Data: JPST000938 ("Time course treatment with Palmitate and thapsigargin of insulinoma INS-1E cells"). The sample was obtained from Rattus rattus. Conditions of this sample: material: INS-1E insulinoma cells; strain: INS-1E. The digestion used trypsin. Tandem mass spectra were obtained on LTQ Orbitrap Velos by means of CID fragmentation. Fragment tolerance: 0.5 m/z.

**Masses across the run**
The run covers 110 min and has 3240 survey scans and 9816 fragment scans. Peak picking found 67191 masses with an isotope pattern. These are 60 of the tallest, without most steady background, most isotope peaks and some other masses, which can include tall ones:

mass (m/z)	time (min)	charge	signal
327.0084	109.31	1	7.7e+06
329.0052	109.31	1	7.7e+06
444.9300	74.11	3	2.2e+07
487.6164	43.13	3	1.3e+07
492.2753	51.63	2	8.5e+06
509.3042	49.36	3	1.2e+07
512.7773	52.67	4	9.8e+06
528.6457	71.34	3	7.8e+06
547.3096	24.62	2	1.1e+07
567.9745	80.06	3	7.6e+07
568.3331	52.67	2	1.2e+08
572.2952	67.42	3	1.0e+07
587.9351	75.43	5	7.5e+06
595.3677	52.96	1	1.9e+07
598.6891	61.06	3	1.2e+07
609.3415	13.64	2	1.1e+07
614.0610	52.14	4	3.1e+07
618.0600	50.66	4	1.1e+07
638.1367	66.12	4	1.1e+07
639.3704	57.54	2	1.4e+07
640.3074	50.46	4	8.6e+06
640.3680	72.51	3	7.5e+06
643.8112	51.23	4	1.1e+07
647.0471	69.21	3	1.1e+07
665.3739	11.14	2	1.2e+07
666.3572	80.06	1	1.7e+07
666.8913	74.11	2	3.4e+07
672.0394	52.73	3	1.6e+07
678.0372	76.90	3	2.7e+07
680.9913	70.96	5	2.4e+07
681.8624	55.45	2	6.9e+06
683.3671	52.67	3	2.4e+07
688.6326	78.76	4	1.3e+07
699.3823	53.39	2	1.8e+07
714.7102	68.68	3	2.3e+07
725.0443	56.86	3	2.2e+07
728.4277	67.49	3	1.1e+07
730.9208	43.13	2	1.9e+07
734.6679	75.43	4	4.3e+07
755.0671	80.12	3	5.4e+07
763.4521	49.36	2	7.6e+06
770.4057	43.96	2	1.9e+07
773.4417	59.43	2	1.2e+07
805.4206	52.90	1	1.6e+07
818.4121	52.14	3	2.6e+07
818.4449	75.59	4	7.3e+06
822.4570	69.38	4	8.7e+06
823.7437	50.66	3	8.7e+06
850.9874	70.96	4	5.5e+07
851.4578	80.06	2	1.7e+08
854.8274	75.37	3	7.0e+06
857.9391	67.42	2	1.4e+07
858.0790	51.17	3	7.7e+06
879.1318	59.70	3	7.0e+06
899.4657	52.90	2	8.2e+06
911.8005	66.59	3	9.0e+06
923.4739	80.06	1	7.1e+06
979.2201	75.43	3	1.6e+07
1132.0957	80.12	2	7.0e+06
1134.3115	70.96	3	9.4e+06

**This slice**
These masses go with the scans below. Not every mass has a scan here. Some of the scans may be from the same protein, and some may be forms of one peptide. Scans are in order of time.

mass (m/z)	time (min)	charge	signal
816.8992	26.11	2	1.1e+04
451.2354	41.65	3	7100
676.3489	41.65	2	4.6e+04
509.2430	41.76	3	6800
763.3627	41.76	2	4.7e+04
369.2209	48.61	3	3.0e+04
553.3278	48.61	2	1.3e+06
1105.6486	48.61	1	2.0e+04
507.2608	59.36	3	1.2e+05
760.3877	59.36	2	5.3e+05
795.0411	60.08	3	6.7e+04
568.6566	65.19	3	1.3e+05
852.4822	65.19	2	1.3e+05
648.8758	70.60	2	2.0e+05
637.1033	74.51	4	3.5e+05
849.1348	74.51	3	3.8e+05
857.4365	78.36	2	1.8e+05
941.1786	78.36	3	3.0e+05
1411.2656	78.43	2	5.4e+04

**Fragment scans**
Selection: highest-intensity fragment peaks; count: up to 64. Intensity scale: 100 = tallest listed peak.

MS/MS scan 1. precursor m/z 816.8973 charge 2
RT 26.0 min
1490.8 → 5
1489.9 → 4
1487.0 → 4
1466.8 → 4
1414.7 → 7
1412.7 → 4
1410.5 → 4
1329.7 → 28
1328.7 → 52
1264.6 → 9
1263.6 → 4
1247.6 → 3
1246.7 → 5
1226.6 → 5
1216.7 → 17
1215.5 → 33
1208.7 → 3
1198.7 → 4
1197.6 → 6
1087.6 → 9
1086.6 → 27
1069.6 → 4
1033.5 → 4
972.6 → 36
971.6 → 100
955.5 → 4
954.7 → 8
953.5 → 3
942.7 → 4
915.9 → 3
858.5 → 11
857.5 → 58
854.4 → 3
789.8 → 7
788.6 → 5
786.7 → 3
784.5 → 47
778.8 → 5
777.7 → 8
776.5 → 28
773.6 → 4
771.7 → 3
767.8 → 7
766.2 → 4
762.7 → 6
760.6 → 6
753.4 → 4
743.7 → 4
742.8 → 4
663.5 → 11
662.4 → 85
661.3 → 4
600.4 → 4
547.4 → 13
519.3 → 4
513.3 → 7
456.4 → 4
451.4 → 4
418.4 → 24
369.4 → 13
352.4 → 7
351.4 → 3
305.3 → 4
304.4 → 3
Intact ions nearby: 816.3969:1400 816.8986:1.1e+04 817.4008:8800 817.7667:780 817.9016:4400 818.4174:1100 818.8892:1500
Peak identities:
369.4: y3
456.4: y4
513.3: y5
600.4: y6
857.5: y8
971.6: y9
1086.6: y10
1215.5: y11
418.4: b1
547.4: b2
662.4: b3
776.5: b4
1033.5: b6
1264.6: b9
953.5: y9-H2O
1197.6: y11-H2O
1246.7: b9-H2O
663.5: b3 iso1
777.7: b4 iso1
858.5: y8 iso1
972.6: y9 iso1
1087.6: y10 iso1
1198.7: y11-H2O iso1
1216.7: y11 iso1
First choice: [+304.2054]-LEDNPC[+57.0215]SGSPPR
Reliability: near certain, 99%
Could also be: none in contention

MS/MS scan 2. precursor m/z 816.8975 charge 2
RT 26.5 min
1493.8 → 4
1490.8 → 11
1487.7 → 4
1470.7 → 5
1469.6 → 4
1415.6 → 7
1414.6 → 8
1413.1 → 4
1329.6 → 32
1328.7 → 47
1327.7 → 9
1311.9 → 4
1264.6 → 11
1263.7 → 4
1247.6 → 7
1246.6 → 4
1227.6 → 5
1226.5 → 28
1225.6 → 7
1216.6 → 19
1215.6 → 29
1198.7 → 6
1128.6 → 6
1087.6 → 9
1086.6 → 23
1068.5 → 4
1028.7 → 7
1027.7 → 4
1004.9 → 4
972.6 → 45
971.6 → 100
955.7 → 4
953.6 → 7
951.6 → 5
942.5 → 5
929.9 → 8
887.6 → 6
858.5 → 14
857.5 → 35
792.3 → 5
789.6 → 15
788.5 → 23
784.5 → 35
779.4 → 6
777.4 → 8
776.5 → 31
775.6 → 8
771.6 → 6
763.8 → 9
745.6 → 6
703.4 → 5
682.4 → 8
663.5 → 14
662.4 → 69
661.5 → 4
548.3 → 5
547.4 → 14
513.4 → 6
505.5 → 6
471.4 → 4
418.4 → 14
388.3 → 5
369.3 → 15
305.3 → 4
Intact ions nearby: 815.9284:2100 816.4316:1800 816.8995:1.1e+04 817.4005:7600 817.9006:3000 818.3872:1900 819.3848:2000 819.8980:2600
Same precursor as scan 1. The peaks in common include scan 1's b4, b9, y3, y5, y8, y9, y10 and y11.
Peak identities:
369.3: y3
513.4: y5
857.5: y8
971.6: y9
1086.6: y10
1215.6: y11
418.4: b1
547.4: b2
662.4: b3
776.5: b4
1264.6: b9
953.6: y9-H2O
1068.5: y10-H2O
1246.6: b9-H2O
1247.6: b9-NH3
548.3: b2 iso1
663.5: b3 iso1
777.4: b4 iso1
858.5: y8 iso1
972.6: y9 iso1
1087.6: y10 iso1
1216.6: y11 iso1
First choice: [+304.2054]-LEDNPC[+57.0215]SGSPPR
Reliability: near certain, 99%
Could also be: none in contention

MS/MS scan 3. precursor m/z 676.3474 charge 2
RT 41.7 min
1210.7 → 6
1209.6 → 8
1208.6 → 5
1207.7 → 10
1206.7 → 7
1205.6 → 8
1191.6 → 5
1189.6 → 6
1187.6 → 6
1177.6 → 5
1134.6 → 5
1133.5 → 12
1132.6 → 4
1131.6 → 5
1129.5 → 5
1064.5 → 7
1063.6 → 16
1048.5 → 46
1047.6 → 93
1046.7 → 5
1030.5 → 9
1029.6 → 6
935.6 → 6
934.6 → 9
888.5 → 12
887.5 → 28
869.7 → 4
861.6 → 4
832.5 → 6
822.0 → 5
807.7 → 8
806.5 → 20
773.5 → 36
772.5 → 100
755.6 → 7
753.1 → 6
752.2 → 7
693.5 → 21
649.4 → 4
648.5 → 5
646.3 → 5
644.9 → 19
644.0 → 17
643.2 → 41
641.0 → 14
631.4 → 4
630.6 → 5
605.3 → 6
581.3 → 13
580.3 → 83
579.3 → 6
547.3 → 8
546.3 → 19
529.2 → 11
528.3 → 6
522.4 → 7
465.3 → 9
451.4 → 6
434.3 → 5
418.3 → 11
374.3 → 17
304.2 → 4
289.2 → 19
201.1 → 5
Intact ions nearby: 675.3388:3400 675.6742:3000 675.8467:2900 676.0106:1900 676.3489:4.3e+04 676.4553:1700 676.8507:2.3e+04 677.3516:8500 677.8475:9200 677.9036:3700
Peak identities:
289.2: y3
418.3: y4
546.3: y5
772.5: y7
887.5: y8
465.3: b1
580.3: b2
693.5: b3
806.5: b4
934.6: b5
1063.6: b6
1177.6: b8
528.3: y5-H2O
529.2: y5-NH3
547.3: y5 iso1
581.3: b2 iso1
773.5: y7 iso1
807.7: b4 iso1
888.5: y8 iso1
935.6: b5 iso1
1064.5: b6 iso1
First choice: [+304.2054]-C[+57.0215]DLIQEGGR
Reliability: near certain, 99%
Could also be: none in contention

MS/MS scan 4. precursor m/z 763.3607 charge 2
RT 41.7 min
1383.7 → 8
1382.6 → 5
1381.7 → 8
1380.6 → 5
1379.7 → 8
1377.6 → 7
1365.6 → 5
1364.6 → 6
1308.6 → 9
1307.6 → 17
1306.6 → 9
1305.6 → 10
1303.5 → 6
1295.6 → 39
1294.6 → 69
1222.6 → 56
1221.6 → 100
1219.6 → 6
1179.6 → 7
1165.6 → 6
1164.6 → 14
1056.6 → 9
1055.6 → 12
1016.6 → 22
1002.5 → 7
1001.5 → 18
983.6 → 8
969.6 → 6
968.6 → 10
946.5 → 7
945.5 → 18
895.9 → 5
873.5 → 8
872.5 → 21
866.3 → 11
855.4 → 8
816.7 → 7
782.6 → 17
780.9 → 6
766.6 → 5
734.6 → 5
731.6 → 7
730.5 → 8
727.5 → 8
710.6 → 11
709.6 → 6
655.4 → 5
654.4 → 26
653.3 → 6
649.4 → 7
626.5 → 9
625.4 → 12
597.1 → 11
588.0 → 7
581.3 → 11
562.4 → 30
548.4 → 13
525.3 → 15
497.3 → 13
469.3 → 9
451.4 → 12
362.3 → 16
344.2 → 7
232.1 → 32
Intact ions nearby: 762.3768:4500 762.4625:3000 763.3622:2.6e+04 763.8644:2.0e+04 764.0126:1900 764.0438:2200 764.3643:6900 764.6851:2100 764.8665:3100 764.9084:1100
Peak identities:
232.1: y2
581.3: y5
872.5: y7
1001.5: y8
1164.6: y9
362.3: b1
525.3: b2
654.4: b3
782.6: b4
945.5: b5
1016.6: b6
1179.6: b7
1294.6: b8
855.4: y7-NH3
497.3: a2
655.4: b3 iso1
873.5: y7 iso1
946.5: b5 iso1
1002.5: y8 iso1
1165.6: y9 iso1
1295.6: b8 iso1
First choice: [+304.2054]-GYEQYAYDGR
Reliability: near certain, 99%
Could also be: none in contention

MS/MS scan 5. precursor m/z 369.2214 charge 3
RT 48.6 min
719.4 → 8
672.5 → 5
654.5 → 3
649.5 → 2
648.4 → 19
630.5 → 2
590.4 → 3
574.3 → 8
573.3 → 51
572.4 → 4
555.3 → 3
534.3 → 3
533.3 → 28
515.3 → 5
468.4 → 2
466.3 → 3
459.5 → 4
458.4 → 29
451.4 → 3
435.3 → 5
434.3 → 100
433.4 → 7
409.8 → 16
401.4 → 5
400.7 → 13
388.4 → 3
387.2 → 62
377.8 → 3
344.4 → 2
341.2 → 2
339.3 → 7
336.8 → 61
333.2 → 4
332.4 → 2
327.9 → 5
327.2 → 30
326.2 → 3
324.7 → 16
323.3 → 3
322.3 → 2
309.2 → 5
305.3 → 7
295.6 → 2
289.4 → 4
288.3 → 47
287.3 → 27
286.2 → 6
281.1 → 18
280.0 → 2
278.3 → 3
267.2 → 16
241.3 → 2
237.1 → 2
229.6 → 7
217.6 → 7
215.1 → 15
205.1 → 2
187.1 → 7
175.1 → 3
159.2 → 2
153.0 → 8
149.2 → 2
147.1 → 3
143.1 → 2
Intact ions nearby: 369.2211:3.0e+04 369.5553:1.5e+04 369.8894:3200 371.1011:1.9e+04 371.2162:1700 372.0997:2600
Peak identities:
175.1: y1
288.3: y2
387.2: y3
458.4: y4
573.3: y5
287.3: y5++
672.5: y6
336.8: y6++
434.3: b1
533.3: b2
267.2: b2++
648.4: b3
324.7: b3++
719.4: b4
409.8: b5++
515.3: b2-H2O
400.7: b5-H2O++
388.4: y3 iso1
435.3: b1 iso1
459.5: y4 iso1
534.3: b2 iso1
574.3: y5 iso1
649.5: b3 iso1
First choice: [+304.2054]-EVDAVLR
Reliability: near certain, 98%
Could also be: none in contention

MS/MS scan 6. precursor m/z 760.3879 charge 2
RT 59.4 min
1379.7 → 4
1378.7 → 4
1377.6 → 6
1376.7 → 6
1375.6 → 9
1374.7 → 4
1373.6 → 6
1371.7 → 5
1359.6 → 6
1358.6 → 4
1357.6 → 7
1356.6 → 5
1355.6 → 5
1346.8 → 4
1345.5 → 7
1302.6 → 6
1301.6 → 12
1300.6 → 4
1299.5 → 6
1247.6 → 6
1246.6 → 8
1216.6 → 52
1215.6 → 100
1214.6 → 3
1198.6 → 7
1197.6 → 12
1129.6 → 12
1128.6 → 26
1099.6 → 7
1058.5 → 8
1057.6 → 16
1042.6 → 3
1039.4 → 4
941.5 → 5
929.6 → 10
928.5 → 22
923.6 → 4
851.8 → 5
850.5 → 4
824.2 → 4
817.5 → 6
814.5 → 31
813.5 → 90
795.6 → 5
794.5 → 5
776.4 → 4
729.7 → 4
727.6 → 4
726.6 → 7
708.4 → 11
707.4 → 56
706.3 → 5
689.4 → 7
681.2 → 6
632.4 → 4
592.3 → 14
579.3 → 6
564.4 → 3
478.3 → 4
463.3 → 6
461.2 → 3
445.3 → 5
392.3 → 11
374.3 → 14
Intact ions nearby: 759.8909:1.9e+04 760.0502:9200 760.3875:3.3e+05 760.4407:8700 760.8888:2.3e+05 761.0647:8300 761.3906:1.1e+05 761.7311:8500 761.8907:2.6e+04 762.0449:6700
Peak identities:
478.3: y4
579.3: y5
726.6: y6
813.5: y7
928.5: y8
1057.6: y9
1128.6: y10
392.3: b1
463.3: b2
592.3: b3
707.4: b4
794.5: b5
941.5: b6
1042.6: b7
1099.6: b8
1246.6: b9
461.2: y4-NH3
795.6: y7-H2O
445.3: b2-H2O
689.4: b4-H2O
776.4: b5-H2O
923.6: b6-H2O
564.4: a3
727.6: y6 iso1
814.5: y7 iso1
929.6: y8 iso1
1058.5: y9 iso1
1129.6: y10 iso1
1247.6: b9 iso1
First choice: [+304.2054]-SAEDSFTGFVR
Reliability: near certain, 99%
Could also be: none in contention

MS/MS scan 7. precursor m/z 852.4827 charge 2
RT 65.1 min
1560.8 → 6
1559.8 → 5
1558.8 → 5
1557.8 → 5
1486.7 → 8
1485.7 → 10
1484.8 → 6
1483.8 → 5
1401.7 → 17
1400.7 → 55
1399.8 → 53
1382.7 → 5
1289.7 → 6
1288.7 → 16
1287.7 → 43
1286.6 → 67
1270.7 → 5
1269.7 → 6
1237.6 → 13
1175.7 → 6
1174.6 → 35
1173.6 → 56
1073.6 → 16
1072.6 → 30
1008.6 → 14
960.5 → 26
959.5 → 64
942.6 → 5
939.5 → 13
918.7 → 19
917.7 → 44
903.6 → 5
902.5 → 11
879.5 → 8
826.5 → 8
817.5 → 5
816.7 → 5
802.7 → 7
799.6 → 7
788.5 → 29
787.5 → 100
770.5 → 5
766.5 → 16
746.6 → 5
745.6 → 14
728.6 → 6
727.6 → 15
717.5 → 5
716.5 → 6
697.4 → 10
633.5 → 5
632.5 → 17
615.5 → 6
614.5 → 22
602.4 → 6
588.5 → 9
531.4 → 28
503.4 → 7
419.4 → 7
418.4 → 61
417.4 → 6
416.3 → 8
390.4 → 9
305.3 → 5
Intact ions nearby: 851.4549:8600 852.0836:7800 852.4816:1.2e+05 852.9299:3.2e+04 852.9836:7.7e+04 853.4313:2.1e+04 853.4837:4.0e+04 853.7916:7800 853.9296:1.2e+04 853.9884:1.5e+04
Peak identities:
416.3: y3
602.4: y5
716.5: y6
787.5: y7
902.5: y8
959.5: y9
1072.6: y10
1173.6: y11
1286.6: y12
418.4: b1
531.4: b2
632.5: b3
745.6: b4
802.7: b5
917.7: b6
770.5: y7-NH3
942.6: y9-NH3
1269.7: y12-NH3
614.5: b3-H2O
727.6: b4-H2O
390.4: a1
503.4: a2
419.4: b1 iso1
615.5: b3-H2O iso1
633.5: b3 iso1
728.6: b4-H2O iso1
746.6: b4 iso1
788.5: y7 iso1
903.6: y8 iso1
918.7: b6 iso1
960.5: y9 iso1
1073.6: y10 iso1
1174.6: y11 iso1
1287.7: y12 iso1
First choice: [+304.2054]-LLTIGDANGEIQR
Reliability: near certain, 99%
Could also be: none in contention

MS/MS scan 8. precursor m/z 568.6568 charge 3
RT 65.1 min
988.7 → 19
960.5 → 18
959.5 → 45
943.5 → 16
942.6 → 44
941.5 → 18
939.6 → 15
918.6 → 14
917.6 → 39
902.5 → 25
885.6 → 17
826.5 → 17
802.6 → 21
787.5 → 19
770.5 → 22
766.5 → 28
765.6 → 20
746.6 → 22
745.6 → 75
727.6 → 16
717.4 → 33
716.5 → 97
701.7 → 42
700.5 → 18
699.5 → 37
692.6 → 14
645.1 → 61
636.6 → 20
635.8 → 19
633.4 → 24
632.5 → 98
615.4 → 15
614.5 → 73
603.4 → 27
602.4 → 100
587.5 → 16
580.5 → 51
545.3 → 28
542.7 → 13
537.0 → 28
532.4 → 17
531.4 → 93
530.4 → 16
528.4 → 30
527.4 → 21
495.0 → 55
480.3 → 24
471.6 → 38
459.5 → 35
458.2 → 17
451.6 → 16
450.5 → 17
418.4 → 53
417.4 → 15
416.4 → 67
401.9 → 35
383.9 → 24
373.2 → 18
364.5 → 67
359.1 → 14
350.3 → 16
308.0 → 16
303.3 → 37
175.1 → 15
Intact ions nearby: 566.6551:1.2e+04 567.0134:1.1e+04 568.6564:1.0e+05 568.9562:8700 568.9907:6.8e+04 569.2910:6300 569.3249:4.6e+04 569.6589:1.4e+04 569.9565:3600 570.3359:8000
The same neutral mass as scan 7, at another charge and at about the same time. Shared peaks include scan 7's b5, b6, y3, y5, y6, y7, y8 and y9.
Peak identities:
175.1: y1
303.3: y2
416.4: y3
545.3: y4
602.4: y5
716.5: y6
787.5: y7
902.5: y8
959.5: y9
480.3: y9++
537.0: y10++
587.5: y11++
418.4: b1
531.4: b2
632.5: b3
745.6: b4
802.6: b5
917.6: b6
459.5: b6++
988.7: b7
495.0: b7++
580.5: b9++
645.1: b10++
701.7: b11++
765.6: b12++
527.4: y4-H2O
941.5: y9-H2O
614.5: b3-H2O
727.6: b4-H2O
450.5: b6-H2O++
692.6: b11-H2O++
417.4: y3 iso1
532.4: b2 iso1
603.4: y5 iso1
615.4: b3-H2O iso1
633.4: b3 iso1
717.4: y6 iso1
746.6: b4 iso1
918.6: b6 iso1
960.5: y9 iso1
First choice: [+304.2054]-LLTIGDANGEIQR
Reliability: near certain, 99%
Could also be: none in contention

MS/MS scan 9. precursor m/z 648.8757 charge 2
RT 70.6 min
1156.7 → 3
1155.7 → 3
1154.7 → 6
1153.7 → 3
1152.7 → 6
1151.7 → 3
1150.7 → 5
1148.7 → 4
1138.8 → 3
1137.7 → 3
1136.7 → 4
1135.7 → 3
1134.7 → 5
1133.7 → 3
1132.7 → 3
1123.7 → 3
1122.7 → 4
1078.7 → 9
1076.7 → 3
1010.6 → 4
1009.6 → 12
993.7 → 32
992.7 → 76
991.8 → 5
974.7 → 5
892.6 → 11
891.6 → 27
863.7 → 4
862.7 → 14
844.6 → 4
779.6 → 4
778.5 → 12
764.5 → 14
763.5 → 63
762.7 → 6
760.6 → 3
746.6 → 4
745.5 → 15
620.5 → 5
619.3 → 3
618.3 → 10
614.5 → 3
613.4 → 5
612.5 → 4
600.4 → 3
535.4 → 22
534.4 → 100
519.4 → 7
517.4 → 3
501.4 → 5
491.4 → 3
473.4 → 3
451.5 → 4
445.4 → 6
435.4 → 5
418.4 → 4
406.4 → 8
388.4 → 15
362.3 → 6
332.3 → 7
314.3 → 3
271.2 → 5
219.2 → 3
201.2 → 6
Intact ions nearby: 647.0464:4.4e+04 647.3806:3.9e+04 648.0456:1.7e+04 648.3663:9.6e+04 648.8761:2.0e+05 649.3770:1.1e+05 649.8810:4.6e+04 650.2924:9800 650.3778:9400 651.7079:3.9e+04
Peak identities:
435.4: y3
534.4: y4
778.5: y6
891.6: y7
406.4: b1
519.4: b2
763.5: b4
862.7: b5
1009.6: b6
1122.7: b7
271.2: y2-NH3
418.4: y3-NH3
517.4: y4-NH3
760.6: y6-H2O
501.4: b2-H2O
745.5: b4-H2O
844.6: b5-H2O
491.4: a2
620.5: a3
535.4: y4 iso1
746.6: b4-H2O iso1
764.5: b4 iso1
779.6: y6 iso1
863.7: b5 iso1
892.6: y7 iso1
1010.6: b6 iso1
1123.7: b7 iso1
First choice: [+304.2054]-TLEDVFLR
Reliability: near certain, 99%
Could also be: none in contention

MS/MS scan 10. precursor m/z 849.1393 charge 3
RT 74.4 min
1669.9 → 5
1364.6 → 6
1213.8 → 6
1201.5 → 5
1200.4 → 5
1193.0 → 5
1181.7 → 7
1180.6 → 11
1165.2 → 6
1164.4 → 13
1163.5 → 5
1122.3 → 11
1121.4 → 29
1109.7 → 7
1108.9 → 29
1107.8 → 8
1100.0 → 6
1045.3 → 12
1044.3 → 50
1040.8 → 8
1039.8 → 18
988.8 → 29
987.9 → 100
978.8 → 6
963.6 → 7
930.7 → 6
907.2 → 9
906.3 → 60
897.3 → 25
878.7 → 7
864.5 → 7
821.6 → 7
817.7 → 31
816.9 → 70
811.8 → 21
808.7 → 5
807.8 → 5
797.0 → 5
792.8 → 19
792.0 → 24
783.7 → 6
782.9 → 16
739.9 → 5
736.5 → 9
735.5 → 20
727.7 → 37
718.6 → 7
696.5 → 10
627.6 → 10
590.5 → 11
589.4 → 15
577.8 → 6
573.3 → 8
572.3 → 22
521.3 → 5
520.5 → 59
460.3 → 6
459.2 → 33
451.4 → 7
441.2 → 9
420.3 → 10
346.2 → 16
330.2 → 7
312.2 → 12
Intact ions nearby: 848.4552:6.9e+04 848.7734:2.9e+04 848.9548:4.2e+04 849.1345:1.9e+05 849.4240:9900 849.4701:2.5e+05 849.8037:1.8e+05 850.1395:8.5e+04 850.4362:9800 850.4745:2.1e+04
Peak identities:
451.4: y1
1039.8: y3
520.5: y3++
627.6: y5++
727.7: y7++
792.0: y8++
906.3: y10++
987.9: y11++
1044.3: y12++
1108.9: y13++
811.8: y15+++
330.2: b3
459.2: b4
572.3: b5
735.5: b6
864.5: b7
963.6: b8
589.4: y2-H2O
897.3: y10-H2O++
978.8: y11-H2O++
1164.4: y14-H2O++
312.2: b3-H2O
441.2: b4-H2O
696.5: b12++ or y12+++
782.9: y14+++ or y8-H2O++
460.3: b4 iso1
573.3: b5 iso1
736.5: b6 iso1
1040.8: y3 iso1
First choice: [+42.0106]-ASEELYEVESIVDK[+304.2054]RK[+304.2054]
Reliability: near certain, 99%
Could also be: none in contention

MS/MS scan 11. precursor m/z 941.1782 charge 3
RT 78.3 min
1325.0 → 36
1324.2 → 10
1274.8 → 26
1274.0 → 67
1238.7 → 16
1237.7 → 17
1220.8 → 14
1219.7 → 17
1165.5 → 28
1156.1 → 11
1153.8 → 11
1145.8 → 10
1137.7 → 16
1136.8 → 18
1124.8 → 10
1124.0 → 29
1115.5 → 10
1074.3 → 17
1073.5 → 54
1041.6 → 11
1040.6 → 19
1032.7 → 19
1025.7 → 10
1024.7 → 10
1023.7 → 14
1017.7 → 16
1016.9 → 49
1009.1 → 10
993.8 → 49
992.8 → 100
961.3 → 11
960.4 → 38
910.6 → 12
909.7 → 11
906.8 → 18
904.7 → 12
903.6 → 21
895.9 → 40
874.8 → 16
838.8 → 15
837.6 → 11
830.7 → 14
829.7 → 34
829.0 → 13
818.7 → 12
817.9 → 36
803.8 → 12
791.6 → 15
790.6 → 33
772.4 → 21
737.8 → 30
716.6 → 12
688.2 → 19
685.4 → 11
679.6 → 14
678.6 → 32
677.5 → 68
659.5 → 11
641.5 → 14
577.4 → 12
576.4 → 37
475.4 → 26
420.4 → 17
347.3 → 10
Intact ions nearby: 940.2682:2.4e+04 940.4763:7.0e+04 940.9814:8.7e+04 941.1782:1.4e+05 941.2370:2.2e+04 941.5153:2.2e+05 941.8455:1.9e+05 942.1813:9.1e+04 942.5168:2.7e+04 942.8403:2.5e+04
Peak identities:
347.3: y3
475.4: y4
576.4: y5
677.5: y6
790.6: y7
903.6: y8
1032.7: y9
1145.8: y10
716.6: b4
829.7: b5
992.8: b6
895.9: b13++
960.4: b14++
1016.9: b15++
1073.5: b16++
1124.0: b17++
1274.0: b20++
659.5: y6-H2O
906.8: y16-H2O++
577.4: y5 iso1
678.6: y6 iso1
791.6: y7 iso1
830.7: b5 iso1
904.7: y8 iso1
993.8: b6 iso1
First choice: [+304.2054]-AVLQLYPENSEQLELITTQATR
Reliability: near certain, 99%
Could also be: none in contention

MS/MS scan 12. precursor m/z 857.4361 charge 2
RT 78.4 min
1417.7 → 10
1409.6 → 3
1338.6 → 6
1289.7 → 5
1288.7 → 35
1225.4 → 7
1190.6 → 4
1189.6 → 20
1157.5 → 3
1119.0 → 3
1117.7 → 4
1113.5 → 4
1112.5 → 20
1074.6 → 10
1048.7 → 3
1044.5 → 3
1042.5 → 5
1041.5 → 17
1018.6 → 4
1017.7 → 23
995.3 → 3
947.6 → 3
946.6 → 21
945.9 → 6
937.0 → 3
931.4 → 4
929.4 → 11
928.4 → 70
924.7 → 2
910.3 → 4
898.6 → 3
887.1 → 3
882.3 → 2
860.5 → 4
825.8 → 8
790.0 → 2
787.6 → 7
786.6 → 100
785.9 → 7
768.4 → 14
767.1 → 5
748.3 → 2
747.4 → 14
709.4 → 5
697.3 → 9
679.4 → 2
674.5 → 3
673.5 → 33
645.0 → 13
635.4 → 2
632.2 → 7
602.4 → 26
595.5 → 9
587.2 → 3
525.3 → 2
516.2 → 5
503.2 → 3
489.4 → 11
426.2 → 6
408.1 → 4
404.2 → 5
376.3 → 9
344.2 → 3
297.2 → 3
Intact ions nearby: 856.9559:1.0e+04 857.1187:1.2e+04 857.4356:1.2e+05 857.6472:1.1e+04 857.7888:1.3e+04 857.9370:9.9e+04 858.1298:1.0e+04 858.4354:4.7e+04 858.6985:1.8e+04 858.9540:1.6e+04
Peak identities:
297.2: y2
426.2: y3
525.3: y4
697.3: y6
768.4: y7
928.4: y8
1041.5: y9
1112.5: y10
1338.6: y12
376.3: b1
489.4: b2
602.4: b3
673.5: b4
786.6: b5
946.6: b6
1017.7: b7
1074.6: b8
1189.6: b9
1288.7: b10
1417.7: b11
408.1: y3-H2O
674.5: b4 iso1
787.6: b5 iso1
929.4: y8 iso1
947.6: b6 iso1
1018.6: b7 iso1
1042.5: y9 iso1
1113.5: y10 iso1
1190.6: b9 iso1
1289.7: b10 iso1
First choice: [+304.2054]-ALLAIC[+57.0215]AGDVEDY
Reliability: near certain, 99%
Could also be: none in contention

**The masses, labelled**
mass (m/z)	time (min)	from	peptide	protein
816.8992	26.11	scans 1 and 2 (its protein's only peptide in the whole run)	[+304.2054]-LEDNPC[+57.0215]SGSPPR	Ctdspl2 (rests on one peptide)
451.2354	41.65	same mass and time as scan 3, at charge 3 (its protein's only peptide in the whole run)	[+304.2054]-C[+57.0215]DLIQEGGR	Kdm1b (rests on one peptide)
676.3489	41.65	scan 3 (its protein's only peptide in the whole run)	[+304.2054]-C[+57.0215]DLIQEGGR	Kdm1b (rests on one peptide)
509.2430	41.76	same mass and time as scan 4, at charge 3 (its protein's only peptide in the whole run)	[+304.2054]-GYEQYAYDGR	Ig-like domain-containing protein (A0ABK0LAJ8) (rests on one peptide)
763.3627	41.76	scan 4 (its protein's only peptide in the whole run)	[+304.2054]-GYEQYAYDGR	Ig-like domain-containing protein (A0ABK0LAJ8) (rests on one peptide)
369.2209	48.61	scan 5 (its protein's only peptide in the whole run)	[+304.2054]-EVDAVLR	Cmbl (rests on one peptide)
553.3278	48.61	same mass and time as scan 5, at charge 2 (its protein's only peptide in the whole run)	[+304.2054]-EVDAVLR	Cmbl (rests on one peptide)
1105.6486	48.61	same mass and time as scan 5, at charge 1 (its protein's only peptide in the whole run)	[+304.2054]-EVDAVLR	Cmbl (rests on one peptide)
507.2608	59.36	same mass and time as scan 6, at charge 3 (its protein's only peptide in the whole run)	[+304.2054]-SAEDSFTGFVR	Llgl2 (rests on one peptide)
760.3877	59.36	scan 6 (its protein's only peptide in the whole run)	[+304.2054]-SAEDSFTGFVR	Llgl2 (rests on one peptide)
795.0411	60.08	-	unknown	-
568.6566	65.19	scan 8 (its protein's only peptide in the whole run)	[+304.2054]-LLTIGDANGEIQR	Carm1 (rests on one peptide)
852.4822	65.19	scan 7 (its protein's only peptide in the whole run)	[+304.2054]-LLTIGDANGEIQR	Carm1 (rests on one peptide)
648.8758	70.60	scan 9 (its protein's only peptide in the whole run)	[+304.2054]-TLEDVFLR	Mrps24 (rests on one peptide)
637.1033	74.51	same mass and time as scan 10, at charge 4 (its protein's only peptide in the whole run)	[+42.0106]-ASEELYEVESIVDK[+304.2054]RK[+304.2054]	Cdyl (rests on one peptide)
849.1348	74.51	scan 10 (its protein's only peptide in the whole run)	[+42.0106]-ASEELYEVESIVDK[+304.2054]RK[+304.2054]	Cdyl (rests on one peptide)
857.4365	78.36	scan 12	[+304.2054]-ALLAIC[+57.0215]AGDVEDY	Anxa10
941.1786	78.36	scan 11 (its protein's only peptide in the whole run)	[+304.2054]-AVLQLYPENSEQLELITTQATR	Bud23 (rests on one peptide)
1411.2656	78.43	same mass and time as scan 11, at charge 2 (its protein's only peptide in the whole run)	[+304.2054]-AVLQLYPENSEQLELITTQATR	Bud23 (rests on one peptide)